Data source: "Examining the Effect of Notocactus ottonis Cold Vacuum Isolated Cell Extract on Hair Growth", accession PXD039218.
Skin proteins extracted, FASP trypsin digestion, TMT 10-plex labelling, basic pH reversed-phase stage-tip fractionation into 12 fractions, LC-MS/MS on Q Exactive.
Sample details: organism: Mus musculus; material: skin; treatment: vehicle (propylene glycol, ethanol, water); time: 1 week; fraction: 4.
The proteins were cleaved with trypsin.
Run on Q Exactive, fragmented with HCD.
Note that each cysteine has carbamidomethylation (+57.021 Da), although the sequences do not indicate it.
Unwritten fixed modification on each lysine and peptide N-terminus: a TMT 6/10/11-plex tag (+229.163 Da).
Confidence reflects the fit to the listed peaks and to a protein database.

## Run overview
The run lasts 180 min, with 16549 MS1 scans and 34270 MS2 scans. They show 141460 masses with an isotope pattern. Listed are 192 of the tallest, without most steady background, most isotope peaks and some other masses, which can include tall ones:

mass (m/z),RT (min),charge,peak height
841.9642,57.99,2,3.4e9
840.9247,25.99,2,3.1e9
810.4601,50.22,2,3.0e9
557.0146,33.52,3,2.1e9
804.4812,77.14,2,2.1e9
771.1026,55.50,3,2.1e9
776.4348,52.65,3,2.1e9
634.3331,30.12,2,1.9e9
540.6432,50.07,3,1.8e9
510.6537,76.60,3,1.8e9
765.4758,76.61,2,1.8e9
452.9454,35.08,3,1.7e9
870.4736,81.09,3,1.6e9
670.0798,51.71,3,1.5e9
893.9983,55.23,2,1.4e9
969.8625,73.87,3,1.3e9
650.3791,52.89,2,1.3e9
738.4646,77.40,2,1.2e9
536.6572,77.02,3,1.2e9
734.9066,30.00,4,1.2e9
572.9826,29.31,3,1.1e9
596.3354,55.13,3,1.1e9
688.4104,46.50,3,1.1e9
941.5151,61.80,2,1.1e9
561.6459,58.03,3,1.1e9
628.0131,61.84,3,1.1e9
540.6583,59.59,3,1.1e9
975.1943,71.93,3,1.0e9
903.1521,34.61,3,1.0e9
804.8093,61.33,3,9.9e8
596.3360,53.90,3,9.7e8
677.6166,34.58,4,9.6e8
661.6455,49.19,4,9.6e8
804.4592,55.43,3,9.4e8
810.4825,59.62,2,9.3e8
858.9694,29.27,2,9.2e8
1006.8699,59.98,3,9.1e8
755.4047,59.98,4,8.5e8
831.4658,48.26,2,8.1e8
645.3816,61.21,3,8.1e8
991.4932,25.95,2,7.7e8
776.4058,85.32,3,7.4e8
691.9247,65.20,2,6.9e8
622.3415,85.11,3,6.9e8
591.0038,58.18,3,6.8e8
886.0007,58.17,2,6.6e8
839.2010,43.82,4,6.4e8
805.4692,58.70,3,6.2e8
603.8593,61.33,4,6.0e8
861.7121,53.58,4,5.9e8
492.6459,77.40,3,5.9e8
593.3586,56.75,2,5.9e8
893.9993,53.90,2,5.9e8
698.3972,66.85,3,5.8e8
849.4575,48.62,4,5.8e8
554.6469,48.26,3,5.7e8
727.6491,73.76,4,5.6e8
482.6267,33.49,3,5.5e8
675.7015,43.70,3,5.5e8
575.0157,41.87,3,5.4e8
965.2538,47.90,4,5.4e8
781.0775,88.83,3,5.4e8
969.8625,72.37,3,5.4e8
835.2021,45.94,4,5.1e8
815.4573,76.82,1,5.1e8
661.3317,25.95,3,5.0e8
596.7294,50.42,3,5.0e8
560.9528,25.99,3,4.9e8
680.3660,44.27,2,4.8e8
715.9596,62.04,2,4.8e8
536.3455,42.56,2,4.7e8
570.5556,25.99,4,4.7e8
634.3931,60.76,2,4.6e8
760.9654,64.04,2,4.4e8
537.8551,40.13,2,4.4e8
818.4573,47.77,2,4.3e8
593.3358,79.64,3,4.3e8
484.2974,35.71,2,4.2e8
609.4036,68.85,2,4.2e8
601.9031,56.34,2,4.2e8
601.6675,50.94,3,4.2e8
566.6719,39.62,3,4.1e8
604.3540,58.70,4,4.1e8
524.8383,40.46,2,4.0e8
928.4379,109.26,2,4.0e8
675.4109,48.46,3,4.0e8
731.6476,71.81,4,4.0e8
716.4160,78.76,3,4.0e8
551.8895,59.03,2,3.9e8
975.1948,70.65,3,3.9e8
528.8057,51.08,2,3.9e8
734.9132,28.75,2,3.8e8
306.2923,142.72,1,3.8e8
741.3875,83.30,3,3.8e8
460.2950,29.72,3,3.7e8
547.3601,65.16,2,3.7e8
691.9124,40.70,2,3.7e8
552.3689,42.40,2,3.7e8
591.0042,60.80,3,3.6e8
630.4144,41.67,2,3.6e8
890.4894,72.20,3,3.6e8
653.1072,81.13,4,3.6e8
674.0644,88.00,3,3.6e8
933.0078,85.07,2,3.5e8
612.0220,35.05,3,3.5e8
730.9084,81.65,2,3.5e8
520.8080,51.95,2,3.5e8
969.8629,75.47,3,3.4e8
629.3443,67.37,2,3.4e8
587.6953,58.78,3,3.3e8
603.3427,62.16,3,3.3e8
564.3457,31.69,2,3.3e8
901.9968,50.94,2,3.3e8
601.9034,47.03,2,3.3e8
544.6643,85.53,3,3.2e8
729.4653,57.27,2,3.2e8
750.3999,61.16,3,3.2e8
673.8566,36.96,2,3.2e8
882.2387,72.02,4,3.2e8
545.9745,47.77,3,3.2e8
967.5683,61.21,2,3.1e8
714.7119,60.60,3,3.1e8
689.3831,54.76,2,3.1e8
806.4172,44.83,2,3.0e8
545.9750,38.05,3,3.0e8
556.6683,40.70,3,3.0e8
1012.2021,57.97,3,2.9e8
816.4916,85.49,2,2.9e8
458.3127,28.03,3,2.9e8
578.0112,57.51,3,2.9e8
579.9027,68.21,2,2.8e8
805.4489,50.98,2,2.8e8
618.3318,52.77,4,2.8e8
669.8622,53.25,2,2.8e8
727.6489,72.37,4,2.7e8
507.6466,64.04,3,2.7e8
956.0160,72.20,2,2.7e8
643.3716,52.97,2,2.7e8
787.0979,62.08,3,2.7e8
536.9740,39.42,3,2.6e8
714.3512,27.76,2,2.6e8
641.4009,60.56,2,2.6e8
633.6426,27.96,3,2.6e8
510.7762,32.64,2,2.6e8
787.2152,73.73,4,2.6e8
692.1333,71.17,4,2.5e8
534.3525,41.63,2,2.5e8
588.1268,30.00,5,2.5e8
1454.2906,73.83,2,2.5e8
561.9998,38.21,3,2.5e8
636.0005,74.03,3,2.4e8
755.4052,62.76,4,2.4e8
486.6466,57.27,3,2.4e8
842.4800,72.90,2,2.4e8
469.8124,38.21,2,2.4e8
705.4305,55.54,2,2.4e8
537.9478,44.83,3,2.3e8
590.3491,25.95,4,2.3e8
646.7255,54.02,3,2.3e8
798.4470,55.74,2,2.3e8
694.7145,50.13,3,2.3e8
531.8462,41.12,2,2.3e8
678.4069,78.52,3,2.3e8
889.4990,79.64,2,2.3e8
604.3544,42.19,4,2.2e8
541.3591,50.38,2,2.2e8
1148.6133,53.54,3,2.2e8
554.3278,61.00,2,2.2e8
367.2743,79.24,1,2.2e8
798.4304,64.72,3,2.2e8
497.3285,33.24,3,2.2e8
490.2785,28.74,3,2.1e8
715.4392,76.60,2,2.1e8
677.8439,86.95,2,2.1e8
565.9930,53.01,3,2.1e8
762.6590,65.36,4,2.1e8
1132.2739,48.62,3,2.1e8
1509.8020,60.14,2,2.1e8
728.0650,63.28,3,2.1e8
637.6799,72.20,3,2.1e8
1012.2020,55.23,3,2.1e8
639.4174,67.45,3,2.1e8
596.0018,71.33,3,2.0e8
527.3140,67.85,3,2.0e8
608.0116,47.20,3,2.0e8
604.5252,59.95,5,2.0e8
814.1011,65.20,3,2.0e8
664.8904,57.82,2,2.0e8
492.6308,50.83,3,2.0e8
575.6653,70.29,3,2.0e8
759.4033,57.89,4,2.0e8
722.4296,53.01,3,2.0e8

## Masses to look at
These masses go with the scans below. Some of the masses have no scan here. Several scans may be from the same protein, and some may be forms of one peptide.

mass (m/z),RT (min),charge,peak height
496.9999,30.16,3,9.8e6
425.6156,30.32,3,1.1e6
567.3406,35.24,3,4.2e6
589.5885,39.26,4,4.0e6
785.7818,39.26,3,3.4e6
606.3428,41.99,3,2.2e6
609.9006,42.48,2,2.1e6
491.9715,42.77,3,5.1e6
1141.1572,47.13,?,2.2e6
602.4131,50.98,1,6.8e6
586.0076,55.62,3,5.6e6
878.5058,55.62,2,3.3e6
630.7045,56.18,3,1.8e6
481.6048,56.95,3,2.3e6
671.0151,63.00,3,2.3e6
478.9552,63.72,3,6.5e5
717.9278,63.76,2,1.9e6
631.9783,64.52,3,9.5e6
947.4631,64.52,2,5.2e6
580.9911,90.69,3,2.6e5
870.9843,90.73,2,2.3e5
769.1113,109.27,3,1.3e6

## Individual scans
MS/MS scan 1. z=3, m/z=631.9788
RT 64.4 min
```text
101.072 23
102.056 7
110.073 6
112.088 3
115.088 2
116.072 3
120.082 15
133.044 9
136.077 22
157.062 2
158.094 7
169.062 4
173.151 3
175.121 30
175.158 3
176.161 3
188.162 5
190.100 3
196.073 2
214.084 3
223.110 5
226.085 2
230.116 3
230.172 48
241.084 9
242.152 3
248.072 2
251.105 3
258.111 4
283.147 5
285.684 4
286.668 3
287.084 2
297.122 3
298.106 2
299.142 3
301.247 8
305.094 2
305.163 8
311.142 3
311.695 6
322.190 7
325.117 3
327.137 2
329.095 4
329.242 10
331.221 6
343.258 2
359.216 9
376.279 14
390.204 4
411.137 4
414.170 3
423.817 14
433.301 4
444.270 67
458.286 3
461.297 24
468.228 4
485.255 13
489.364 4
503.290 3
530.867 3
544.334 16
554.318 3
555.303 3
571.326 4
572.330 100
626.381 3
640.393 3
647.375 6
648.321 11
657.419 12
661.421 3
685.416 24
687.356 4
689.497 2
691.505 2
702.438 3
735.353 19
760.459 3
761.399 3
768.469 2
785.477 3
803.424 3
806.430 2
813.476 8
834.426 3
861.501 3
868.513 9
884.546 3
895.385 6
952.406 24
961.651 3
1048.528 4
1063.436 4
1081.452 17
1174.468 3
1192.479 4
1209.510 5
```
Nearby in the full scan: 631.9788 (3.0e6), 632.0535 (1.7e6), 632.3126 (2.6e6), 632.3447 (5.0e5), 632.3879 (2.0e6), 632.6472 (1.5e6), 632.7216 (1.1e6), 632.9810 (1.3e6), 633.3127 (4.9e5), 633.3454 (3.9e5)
Peak assignments:
175.12  y1
322.19  y2
485.26  y3
648.32  y4
735.35  y5
895.39  y6
952.41  y7
1081.45  y8
1209.51  y9
329.24  b1
444.27  b2
572.33  b3
685.42  b4
813.48  b5
158.09  y1-17
305.16  y2-17
468.23  y3-17
1063.44  y8-18
1192.48  y9-17
554.32  b3-18
555.30  b3-17
301.25  a1
544.33  a3
657.42  a4
785.48  a5
223.11  int. SY-28
230.12  int. QE-28
242.15  int. QL
248.07  int. CS
251.11  int. SY
258.11  int. QE
283.15  int. YF-28
287.08  int. GCS-18
299.14  int. YY-28
305.09  int. GCS
311.14  int. YF
327.14  int. YY
411.14  int. CSY
414.17  int. SYY
101.07  imm(Q)
102.06  imm(E)
112.09  imm(R-17)
120.08  imm(F)
133.04  imm(C(cam))
136.08  imm(Y)
230.17  tag ion
Leading candidate: VDQLQEGCSYYFR (very strong)

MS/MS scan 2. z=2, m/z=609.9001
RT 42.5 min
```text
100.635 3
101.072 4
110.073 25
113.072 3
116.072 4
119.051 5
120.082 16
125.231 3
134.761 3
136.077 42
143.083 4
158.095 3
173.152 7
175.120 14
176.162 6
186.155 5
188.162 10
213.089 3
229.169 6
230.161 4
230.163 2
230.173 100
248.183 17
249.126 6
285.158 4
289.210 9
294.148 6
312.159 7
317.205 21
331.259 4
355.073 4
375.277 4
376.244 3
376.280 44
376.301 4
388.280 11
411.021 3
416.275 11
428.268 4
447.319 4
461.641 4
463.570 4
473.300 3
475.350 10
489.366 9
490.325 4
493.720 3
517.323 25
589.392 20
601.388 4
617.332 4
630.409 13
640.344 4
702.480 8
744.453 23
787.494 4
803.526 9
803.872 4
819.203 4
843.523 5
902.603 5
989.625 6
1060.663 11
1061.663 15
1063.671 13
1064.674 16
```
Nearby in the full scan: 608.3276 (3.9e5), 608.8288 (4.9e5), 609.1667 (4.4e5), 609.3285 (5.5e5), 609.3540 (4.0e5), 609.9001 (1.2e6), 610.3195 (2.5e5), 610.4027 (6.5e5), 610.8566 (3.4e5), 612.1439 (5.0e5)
Peak assignments:
376.28  y1
475.35  y2
589.39  y3
702.48  y4
803.53  y5
902.60  y6
317.21  b1
416.28  b2
517.32  b3
630.41  b4
744.45  b5
843.52  b6
289.21  a1
388.28  a2
601.39  prec-17^2
230.17  tag ion
Leading candidate: SVTINVK (very strong)

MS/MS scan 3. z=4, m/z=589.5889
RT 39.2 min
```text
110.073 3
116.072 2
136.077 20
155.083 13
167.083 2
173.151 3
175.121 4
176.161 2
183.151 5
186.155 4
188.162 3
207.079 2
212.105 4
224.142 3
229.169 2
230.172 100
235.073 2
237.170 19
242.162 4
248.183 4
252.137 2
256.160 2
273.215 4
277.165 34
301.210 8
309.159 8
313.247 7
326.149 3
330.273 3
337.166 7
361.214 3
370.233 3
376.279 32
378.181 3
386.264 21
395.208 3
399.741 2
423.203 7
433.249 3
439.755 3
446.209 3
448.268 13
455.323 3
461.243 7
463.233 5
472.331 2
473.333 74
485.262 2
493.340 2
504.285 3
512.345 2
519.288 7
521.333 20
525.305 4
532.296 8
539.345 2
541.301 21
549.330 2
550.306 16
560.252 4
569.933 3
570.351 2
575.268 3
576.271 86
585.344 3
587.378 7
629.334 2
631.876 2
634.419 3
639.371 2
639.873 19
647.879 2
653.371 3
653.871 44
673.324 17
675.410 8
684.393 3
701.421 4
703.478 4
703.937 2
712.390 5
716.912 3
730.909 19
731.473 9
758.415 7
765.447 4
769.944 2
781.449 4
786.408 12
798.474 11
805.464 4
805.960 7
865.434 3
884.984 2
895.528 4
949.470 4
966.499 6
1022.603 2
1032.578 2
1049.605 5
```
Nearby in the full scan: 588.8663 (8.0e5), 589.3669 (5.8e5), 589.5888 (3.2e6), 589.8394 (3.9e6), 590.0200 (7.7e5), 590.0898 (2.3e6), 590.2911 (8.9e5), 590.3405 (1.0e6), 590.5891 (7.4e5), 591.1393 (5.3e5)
Peak assignments:
376.28  y1
473.33  y2
237.17  y2^2
587.38  y3
701.42  y4
798.47  y5
399.74  y5^2
895.53  y6
448.27  y6^2
1049.61  y8
525.31  y8^2
703.94  y9^2
301.21  b1
461.24  b2
576.27  b3
673.32  b4
786.41  b5
949.47  b6
653.87  b7^2
730.91  b9^2
884.98  b12^2
455.32  y2-18
570.35  y3-17
684.39  y4-17
781.45  y5-17
439.76  y6-17^2
1032.58  y8-17
273.22  a1
433.25  a2
758.42  a5
155.08  int. PG
212.11  int. PN
252.14  int. PGP
309.16  int. PPN
326.15  int. PNN
423.20  int. PPNN
463.23  int. PGPPN
493.34  int. YK-28
512.35  int. KPG
521.33  int. YK
634.42  int. IYK
675.41  int. YKPG
731.47  int. PIYK
136.08  imm(Y)
230.17  tag ion
Leading candidate: ACDPIYKPGPPNNPK (very strong)

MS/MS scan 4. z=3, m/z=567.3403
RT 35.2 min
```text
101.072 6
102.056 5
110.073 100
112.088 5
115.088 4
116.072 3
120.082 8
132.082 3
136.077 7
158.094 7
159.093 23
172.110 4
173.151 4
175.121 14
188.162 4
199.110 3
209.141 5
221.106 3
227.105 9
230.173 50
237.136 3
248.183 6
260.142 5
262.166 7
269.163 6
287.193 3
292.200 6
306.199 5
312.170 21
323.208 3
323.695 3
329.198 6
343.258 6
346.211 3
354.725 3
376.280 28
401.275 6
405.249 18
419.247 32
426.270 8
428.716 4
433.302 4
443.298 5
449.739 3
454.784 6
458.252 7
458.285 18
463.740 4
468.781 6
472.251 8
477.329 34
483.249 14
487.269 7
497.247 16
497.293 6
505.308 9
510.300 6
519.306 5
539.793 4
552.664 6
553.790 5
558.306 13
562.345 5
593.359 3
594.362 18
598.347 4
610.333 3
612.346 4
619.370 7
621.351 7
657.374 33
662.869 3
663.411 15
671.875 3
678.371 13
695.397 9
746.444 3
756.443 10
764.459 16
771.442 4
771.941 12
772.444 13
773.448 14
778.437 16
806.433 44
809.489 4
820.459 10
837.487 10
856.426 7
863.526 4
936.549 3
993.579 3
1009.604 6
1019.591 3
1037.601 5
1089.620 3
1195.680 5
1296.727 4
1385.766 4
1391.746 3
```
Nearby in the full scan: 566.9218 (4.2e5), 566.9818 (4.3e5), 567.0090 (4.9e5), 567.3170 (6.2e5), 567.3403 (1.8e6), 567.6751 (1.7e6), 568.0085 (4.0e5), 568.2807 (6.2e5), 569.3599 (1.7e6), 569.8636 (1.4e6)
Peak assignments:
376.28  y1
477.33  y2
663.41  y3
764.46  y4
863.53  y5
1089.62  y7
287.19  b1
443.30  b2
306.20  b4^2
354.73  b5^2
837.49  b6
419.25  b6^2
936.55  b7
468.78  b7^2
1037.60  b8
519.31  b8^2
612.35  b9^2
662.87  b10^2
323.70  y3-17^2
746.44  y4-18
426.27  b2-17
262.17  b3-17^2
594.36  b4-17
346.21  b5-17^2
820.46  b6-17
1019.59  b8-18
510.30  b8-18^2
809.49  a6
1009.60  a8
102.06  imm(E)
112.09  imm(R-17)
159.09  imm(W)
230.17  tag ion
Leading candidate: GRPAPEVTWTK (very strong)

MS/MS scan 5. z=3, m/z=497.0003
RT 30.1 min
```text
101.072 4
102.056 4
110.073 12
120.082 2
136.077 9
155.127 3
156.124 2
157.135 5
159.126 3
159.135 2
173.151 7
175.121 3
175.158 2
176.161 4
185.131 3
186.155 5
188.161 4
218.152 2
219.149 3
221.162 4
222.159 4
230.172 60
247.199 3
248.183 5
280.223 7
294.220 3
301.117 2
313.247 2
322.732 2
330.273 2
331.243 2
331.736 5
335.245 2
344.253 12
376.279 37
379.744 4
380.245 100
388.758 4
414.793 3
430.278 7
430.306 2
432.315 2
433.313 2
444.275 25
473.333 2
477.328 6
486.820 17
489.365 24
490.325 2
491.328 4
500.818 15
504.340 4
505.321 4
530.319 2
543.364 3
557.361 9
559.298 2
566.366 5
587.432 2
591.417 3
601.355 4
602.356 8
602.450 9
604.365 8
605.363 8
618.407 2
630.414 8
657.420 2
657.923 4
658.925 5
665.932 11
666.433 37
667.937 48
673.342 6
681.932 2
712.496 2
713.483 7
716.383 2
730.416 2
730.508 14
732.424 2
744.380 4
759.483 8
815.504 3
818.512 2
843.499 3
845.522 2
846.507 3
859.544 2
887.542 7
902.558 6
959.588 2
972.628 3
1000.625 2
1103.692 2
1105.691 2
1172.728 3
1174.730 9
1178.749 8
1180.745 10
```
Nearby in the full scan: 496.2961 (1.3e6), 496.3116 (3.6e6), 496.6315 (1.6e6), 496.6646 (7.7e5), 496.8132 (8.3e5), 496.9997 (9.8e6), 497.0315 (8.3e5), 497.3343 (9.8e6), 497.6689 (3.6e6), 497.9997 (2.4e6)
Peak assignments:
376.28  y1
489.37  y2
602.45  y3
730.51  y4
902.56  y6
587.43  b1
294.22  b1^2
322.73  b2^2
759.48  b3
380.25  b3^2
887.54  b4
444.28  b4^2
1000.63  b5
500.82  b5^2
557.36  b6^2
712.50  y4-18
713.48  y4-17
859.54  a4
972.63  a5
491.33  prec-17^3
301.12  int. GDQ
101.07  imm(Q)
230.17  tag ion
Leading candidate: KGDQILK (very strong)

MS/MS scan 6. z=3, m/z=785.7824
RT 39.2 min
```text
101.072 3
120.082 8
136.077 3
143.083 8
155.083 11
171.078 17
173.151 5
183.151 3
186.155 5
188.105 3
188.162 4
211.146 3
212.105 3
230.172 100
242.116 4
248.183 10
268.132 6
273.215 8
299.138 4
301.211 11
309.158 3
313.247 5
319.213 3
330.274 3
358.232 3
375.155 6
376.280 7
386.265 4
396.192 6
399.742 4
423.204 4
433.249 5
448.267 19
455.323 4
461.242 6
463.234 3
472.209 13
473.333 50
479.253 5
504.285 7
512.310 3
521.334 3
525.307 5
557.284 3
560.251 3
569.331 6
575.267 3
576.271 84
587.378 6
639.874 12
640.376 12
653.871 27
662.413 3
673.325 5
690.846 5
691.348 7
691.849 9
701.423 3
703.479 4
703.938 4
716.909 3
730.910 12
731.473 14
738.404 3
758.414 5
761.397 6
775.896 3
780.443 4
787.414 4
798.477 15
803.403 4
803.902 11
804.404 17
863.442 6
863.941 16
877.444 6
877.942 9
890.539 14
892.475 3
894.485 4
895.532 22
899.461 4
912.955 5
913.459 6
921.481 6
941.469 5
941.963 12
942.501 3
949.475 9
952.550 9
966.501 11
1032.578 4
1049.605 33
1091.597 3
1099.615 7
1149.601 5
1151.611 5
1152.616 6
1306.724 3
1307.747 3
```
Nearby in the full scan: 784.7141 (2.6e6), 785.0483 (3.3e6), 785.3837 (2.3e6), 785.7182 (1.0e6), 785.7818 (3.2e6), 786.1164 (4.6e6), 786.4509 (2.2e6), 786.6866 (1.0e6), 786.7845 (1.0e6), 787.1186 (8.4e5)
Same neutral mass as scan 3, in a different charge state and at about the same time. Shared peaks include scan 3's y4, y5, y5^2, y6, y6^2, y8, y8^2 and y9^2.
Peak assignments:
376.28  y1
473.33  y2
587.38  y3
701.42  y4
798.48  y5
399.74  y5^2
895.53  y6
448.27  y6^2
952.55  y7
1049.61  y8
525.31  y8^2
703.94  y9^2
890.54  y12^2
301.21  b1
461.24  b2
576.27  b3
673.33  b4
949.48  b6
653.87  b7^2
730.91  b9^2
455.32  y2-18
1032.58  y8-17
273.22  a1
433.25  a2
921.48  a6
155.08  int. PG
183.15  int. PI-28
211.15  int. PI
212.11  int. PN
309.16  int. PPN
423.20  int. PPNN
463.23  int. PGPPN
521.33  int. YK
731.47  int. PIYK
136.08  imm(Y)
230.17  tag ion
Leading candidate: ACDPIYKPGPPNNPK (very strong)

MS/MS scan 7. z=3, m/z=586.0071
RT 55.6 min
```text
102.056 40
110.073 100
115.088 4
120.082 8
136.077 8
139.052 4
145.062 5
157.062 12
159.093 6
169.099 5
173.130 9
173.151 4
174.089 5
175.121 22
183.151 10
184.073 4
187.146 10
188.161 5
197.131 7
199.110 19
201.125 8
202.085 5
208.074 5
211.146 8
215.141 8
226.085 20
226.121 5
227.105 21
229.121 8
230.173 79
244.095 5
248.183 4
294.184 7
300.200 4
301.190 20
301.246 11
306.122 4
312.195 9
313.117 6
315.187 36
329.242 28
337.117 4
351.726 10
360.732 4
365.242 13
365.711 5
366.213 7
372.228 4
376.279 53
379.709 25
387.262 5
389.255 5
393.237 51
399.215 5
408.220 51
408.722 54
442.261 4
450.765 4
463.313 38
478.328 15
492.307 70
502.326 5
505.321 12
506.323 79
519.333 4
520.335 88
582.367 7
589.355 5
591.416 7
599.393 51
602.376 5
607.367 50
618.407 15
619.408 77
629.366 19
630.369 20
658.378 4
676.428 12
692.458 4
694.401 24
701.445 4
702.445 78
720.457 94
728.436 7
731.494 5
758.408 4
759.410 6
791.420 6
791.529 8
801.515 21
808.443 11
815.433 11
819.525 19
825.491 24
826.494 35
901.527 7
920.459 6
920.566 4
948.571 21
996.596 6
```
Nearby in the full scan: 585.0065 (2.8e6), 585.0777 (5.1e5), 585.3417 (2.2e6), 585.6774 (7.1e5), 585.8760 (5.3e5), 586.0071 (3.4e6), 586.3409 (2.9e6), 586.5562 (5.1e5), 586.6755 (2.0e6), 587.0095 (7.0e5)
Peak assignments:
376.28  y1
463.31  y2
520.34  y3
607.37  y4
694.40  y5
808.44  y6
393.24  b1
506.32  b2
619.41  b3
720.46  b4
819.53  b5
948.57  b6
502.33  y3-18
589.36  y4-18
791.42  y6-17
920.46  y7-17
702.45  b4-18
801.52  b5-18
365.24  a1
478.33  a2
591.42  a3
692.46  a4
791.53  a5
145.06  int. SG
173.13  int. TV-28
174.09  int. NS-28
184.07  int. NS-18
187.15  int. LT-28
197.13  int. LT-18
201.13  int. TV
202.09  int. NS
215.14  int. LT
226.09  int. EN-18
229.12  int. VE
244.10  int. EN
102.06  imm(E)
136.08  imm(Y)
230.17  tag ion
Leading candidate: YILTVENSSGSK (very strong)

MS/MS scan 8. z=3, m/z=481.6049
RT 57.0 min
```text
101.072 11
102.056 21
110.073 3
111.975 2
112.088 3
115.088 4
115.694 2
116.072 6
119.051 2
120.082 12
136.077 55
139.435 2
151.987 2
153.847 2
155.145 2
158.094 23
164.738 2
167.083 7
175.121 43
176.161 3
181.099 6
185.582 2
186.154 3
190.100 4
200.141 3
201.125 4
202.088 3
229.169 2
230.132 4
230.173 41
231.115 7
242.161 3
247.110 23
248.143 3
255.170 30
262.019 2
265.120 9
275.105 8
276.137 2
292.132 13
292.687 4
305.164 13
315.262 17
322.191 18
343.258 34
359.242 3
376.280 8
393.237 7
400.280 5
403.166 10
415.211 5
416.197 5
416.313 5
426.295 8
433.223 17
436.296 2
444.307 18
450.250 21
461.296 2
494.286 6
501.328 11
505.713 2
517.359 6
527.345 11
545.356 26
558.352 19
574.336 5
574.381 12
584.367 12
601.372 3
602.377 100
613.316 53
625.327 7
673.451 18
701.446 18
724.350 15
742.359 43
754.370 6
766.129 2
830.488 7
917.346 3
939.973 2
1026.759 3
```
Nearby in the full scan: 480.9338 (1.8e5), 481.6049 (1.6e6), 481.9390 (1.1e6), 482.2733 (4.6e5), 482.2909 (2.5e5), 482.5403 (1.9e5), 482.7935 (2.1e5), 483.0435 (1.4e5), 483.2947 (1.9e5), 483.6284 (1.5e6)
Peak assignments:
175.12  y1
322.19  y2
450.25  y3
613.32  y4
742.36  y5
343.26  b1
444.31  b2
545.36  b3
602.38  b4
701.45  b5
830.49  b6
158.09  y1-17
305.16  y2-17
433.22  y3-17
724.35  y5-18
426.30  b2-18
527.35  b3-18
584.37  b4-18
315.26  a1
416.31  a2
517.36  a3
574.38  a4
673.45  a5
248.14  int. QF-28
276.14  int. QF
292.13  int. YQ
101.07  imm(Q)
102.06  imm(E)
112.09  imm(R-17)
120.08  imm(F)
136.08  imm(Y)
230.17  tag ion
Leading candidate: LTTGVEYQFR (very strong)

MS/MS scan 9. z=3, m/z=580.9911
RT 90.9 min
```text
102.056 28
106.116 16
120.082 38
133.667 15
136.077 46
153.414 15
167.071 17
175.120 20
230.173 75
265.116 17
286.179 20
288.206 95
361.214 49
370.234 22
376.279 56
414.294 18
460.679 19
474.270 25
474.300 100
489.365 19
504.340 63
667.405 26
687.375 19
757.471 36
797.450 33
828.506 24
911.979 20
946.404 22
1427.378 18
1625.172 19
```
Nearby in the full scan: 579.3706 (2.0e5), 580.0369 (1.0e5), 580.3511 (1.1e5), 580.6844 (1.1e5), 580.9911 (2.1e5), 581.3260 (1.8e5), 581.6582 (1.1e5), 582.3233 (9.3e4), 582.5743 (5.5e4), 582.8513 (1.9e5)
Peak assignments:
175.12  y1
288.21  y2
474.27  y4
361.21  b1
474.30  b2
797.45  b5
102.06  imm(E)
230.17  tag ion
Leading candidate: MLPPEIELDADLR (strong)
Likely interfering peptide: LALETALMYGAK, charge 3, m/z 580.35; its peaks: y1 376.28, b2 414.29, y3 504.34, y4 667.41, b5 757.47, b6 828.51

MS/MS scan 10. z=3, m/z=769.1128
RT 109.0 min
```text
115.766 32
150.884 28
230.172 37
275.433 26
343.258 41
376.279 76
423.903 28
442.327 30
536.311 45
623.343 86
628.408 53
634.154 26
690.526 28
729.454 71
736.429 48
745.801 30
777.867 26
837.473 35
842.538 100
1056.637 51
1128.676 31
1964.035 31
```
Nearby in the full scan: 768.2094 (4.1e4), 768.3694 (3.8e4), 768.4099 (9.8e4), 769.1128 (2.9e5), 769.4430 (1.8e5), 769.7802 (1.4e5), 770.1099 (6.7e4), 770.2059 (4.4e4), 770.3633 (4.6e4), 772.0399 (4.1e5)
Peak assignments:
376.28  y1
536.31  y2
623.34  y3
736.43  y4
837.47  y5
343.26  b1
442.33  b2
628.41  b3
729.45  b4
842.54  b5
1056.64  b7
230.17  tag ion
Leading candidate: LVWTLVDANVQTLSCK (very strong)

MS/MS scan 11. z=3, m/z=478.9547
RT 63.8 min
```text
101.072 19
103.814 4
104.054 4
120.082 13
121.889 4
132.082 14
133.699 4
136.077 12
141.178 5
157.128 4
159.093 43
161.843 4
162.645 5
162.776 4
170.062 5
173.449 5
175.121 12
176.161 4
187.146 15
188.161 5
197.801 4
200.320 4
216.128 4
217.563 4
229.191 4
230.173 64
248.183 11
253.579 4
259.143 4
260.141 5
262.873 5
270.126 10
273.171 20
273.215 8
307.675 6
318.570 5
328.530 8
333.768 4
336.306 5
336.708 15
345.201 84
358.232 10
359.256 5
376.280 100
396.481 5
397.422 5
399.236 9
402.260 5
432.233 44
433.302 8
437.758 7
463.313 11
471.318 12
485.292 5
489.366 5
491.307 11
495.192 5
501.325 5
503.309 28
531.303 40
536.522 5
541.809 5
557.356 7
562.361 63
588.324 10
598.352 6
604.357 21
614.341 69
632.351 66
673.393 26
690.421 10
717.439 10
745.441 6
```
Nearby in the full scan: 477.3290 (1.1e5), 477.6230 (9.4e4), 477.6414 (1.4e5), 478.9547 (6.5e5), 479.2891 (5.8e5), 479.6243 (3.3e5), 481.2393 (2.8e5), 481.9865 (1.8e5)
Peak assignments:
376.28  y1
562.36  y2
690.42  y3
402.26  y4^2
345.20  b1
432.23  b2
531.30  b3
632.35  b4
745.44  b5
359.26  y1-17
273.17  y2-17^2
673.39  y3-17
614.34  b4-18
503.31  a3
604.36  a4
717.44  a5
101.07  imm(Q)
159.09  imm(W)
230.17  tag ion
Leading candidate: N[Deamidated]SVTLQWK (very strong)

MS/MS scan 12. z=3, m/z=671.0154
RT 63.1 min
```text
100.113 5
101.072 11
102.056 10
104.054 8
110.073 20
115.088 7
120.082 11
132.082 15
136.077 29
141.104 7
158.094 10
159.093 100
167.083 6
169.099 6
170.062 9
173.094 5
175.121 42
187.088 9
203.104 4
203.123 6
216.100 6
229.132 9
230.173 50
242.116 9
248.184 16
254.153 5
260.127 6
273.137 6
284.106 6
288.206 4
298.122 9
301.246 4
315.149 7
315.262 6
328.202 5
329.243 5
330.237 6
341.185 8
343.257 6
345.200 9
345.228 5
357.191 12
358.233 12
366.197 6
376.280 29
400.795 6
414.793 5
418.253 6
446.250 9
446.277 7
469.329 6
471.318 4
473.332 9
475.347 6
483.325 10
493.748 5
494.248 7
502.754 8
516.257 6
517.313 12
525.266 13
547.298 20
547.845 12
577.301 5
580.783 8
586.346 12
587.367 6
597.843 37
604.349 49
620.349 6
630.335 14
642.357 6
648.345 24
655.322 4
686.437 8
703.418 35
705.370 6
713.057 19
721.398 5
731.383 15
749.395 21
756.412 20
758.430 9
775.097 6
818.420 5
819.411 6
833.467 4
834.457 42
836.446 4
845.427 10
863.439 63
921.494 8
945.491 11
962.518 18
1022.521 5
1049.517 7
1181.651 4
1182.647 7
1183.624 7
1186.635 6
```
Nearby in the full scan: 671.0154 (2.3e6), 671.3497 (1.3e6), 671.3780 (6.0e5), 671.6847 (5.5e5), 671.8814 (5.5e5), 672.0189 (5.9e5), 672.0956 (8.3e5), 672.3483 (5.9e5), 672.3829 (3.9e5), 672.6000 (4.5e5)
Peak assignments:
175.12  y1
345.23  y3
446.28  y4
517.31  y5
604.35  y6
703.42  y7
834.46  y8
962.52  y9
345.20  b1
446.25  b2
547.30  b3
648.35  b4
749.40  b5
863.44  b6
1049.52  b7
158.09  y1-17
229.13  y2-17
328.20  y3-17
945.49  y9-17
630.34  b4-18
731.38  b5-18
845.43  b6-18
418.25  a2
620.35  a4
721.40  a5
173.09  int. AT
203.10  int. TT
216.10  int. TN
242.12  int. SAT-18
260.13  int. SAT
315.15  int. WQ
101.07  imm(Q)
104.05  imm(M)
159.09  imm(W)
230.17  tag ion
Leading candidate: DTTTTNWQMVSATVAR (very strong)

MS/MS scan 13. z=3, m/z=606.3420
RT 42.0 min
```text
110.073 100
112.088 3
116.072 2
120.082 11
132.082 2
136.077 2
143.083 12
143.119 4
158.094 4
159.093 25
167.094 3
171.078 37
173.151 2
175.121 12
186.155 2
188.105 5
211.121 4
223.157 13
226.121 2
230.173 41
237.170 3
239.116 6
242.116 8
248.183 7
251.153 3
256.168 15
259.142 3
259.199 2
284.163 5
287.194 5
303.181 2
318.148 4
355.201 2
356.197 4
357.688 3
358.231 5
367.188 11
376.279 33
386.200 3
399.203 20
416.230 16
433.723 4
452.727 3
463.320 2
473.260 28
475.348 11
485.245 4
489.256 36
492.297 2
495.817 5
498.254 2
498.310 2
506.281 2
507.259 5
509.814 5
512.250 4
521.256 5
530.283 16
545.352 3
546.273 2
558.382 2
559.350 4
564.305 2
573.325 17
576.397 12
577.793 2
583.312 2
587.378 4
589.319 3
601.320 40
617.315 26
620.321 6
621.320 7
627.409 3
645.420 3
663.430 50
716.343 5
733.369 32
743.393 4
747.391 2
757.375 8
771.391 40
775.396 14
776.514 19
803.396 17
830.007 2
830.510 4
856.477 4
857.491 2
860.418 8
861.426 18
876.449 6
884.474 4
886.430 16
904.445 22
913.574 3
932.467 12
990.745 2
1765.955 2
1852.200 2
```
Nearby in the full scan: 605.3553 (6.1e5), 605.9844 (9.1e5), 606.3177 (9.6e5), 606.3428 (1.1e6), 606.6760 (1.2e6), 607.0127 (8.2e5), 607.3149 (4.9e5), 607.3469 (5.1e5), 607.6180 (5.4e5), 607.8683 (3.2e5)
Peak assignments:
376.28  y1
475.35  y2
576.40  y3
663.43  y4
776.51  y5
913.57  y6
287.19  b1
489.26  b3
617.32  b4
803.40  b5
904.45  b6
521.26  b7^2
577.79  b8^2
621.32  b9^2
558.38  y3-18
645.42  y4-18
886.43  b6-18
512.25  b7-18^2
259.20  a1
589.32  a4
775.40  a5
876.45  a6
110.07  imm(H)
159.09  imm(W)
230.17  tag ion
Leading candidate: GSDQWTHISTVK (very strong)

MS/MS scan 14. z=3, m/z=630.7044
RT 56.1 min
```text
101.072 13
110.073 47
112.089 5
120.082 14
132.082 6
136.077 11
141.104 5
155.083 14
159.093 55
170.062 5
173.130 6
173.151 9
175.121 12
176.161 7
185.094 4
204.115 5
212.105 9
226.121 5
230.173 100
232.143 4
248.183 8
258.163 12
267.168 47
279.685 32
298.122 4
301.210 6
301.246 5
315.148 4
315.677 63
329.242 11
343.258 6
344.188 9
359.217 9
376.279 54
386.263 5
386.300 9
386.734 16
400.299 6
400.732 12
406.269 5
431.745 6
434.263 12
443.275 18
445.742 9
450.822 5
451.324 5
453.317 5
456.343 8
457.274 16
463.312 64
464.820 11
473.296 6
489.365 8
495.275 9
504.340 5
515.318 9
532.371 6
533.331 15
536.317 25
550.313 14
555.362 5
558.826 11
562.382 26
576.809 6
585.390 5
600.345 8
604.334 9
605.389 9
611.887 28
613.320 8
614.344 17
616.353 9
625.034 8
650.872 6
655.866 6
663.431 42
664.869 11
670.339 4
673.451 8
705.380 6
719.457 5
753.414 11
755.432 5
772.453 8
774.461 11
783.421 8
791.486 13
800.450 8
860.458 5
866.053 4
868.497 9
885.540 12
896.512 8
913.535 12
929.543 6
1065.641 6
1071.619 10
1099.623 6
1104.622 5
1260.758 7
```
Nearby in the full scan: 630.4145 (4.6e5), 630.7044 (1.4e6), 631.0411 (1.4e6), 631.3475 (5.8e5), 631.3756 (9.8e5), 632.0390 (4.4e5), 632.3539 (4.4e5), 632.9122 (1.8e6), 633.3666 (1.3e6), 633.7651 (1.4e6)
Peak assignments:
376.28  y1
463.31  y2
562.38  y3
663.43  y4
791.49  y5
1260.76  y9
359.22  b1
515.32  b2
258.16  b2^2
315.68  b3^2
344.19  b4^2
800.45  b5
400.73  b5^2
913.54  b6
457.27  b6^2
1099.62  b7
550.31  b7^2
614.34  b8^2
664.87  b9^2
774.46  y5-17
613.32  b3-17
670.34  b4-17
783.42  b5-17
896.51  b6-17
655.87  b9-18^2
885.54  a6
1071.62  a7
625.03  prec-17^3
101.07  imm(Q)
112.09  imm(R-17)
159.09  imm(W)
230.17  tag ion
Leading candidate: ERN[Deamidated]GILWQTVSK (very strong)

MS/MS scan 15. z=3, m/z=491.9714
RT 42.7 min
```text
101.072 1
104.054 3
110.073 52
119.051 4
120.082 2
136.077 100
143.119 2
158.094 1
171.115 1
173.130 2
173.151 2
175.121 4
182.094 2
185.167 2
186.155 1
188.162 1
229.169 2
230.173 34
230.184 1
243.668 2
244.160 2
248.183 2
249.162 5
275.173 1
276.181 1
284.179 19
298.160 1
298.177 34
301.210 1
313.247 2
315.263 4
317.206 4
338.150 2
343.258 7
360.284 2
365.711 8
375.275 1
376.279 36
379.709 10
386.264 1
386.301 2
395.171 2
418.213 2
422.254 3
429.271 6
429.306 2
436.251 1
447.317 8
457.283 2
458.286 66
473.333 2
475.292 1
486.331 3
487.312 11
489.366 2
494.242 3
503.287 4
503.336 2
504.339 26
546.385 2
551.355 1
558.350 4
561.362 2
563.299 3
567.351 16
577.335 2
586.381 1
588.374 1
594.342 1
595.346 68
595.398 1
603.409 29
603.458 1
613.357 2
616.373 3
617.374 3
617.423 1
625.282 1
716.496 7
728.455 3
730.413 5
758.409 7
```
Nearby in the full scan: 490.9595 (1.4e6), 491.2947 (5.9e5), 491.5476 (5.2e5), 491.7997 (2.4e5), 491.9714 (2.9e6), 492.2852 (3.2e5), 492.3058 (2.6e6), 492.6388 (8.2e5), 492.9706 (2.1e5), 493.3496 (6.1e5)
Peak assignments:
376.28  y1
504.34  y2
603.41  y3
716.50  y4
343.26  b1
458.29  b2
595.35  b3
298.18  b3^2
758.41  b4
379.71  b4^2
436.25  b5^2
486.33  y2-18
487.31  y2-17
244.16  y2-17^2
586.38  y3-17
577.34  b3-18
315.26  a1
567.35  a3
730.41  a4
101.07  imm(Q)
110.07  imm(H)
136.08  imm(Y)
230.17  tag ion
Leading candidate: IDHYIVQK (very strong)

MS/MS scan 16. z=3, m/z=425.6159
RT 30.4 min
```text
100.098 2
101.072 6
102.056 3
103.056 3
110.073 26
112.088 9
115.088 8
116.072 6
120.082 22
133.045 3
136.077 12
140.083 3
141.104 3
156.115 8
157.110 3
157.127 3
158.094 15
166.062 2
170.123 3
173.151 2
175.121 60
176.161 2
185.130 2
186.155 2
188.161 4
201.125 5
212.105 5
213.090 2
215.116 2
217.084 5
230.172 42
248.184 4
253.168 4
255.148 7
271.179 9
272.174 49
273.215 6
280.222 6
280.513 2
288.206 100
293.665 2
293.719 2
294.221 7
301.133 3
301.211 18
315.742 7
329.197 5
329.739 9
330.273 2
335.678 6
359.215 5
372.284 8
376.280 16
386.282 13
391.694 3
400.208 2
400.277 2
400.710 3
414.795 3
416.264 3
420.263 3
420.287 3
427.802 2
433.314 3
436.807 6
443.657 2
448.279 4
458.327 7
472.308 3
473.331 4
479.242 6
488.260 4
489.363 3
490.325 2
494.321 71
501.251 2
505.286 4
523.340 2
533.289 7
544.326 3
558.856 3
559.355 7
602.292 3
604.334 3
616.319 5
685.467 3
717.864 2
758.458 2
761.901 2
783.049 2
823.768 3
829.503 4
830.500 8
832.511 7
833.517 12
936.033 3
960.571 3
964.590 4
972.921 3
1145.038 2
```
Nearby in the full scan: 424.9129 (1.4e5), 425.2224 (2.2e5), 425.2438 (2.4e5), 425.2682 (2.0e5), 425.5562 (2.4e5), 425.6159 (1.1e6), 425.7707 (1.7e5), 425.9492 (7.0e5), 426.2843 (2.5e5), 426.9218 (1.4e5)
Peak assignments:
175.12  y1
288.21  y2
294.22  b1^2
329.74  b2^2
386.28  b3^2
436.81  b4^2
494.32  b5^2
157.11  y1-18
158.09  y1-17
271.18  y2-17
427.80  b4-18^2
112.09  imm(R-17)
230.17  tag ion
Leading candidate: KALTDLR (strong)

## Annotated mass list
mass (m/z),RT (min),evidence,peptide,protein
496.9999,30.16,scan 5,KGDQILK,Ttn
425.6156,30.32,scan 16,KALTDLR,Ttn
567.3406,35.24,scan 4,GRPAPEVTWTK,Ttn
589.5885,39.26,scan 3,ACDPIYKPGPPNNPK,Ttn
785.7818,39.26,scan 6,ACDPIYKPGPPNNPK,Ttn
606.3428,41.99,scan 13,GSDQWTHISTVK,Ttn
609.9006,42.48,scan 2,SVTINVK,Ttn
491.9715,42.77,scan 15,IDHYIVQK,Ttn
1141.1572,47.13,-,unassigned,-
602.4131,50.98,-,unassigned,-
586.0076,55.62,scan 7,YILTVENSSGSK,Ttn
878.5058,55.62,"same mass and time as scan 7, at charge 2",YILTVENSSGSK,Ttn
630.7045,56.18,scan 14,ERN[Deamidated]GILWQTVSK,Ttn
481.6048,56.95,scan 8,LTTGVEYQFR,Ttn
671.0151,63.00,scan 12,DTTTTNWQMVSATVAR,Ttn
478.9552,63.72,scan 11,N[Deamidated]SVTLQWK,Ttn
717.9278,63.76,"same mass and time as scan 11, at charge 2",N[Deamidated]SVTLQWK,Ttn
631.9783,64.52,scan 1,VDQLQEGCSYYFR,Ttn
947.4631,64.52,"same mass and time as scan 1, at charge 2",VDQLQEGCSYYFR,Ttn
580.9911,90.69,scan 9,MLPPEIELDADLR,Ttn
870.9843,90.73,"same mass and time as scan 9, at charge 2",MLPPEIELDADLR,Ttn
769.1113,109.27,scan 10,LVWTLVDANVQTLSCK,Ttn

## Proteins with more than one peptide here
- Scans 1, 2, 3, 4, 5, 6, 7, 8, 9, 10, 11, 12, 13, 14, 15 and 16: 15 peptides of Titin (Ttn, A2ASS6, Mus musculus). These scans cover residues 22591-22601, 22796-22807, 22890-22896, 23012-23021, 23088-23099, 23376-23383, 23496-23502, 23644-23656, 23718-23729, 23801-23813, 24242-24249, 24415-24421, 24471-24486, 24620-24634 and 26235-26250 of its 35213 residues.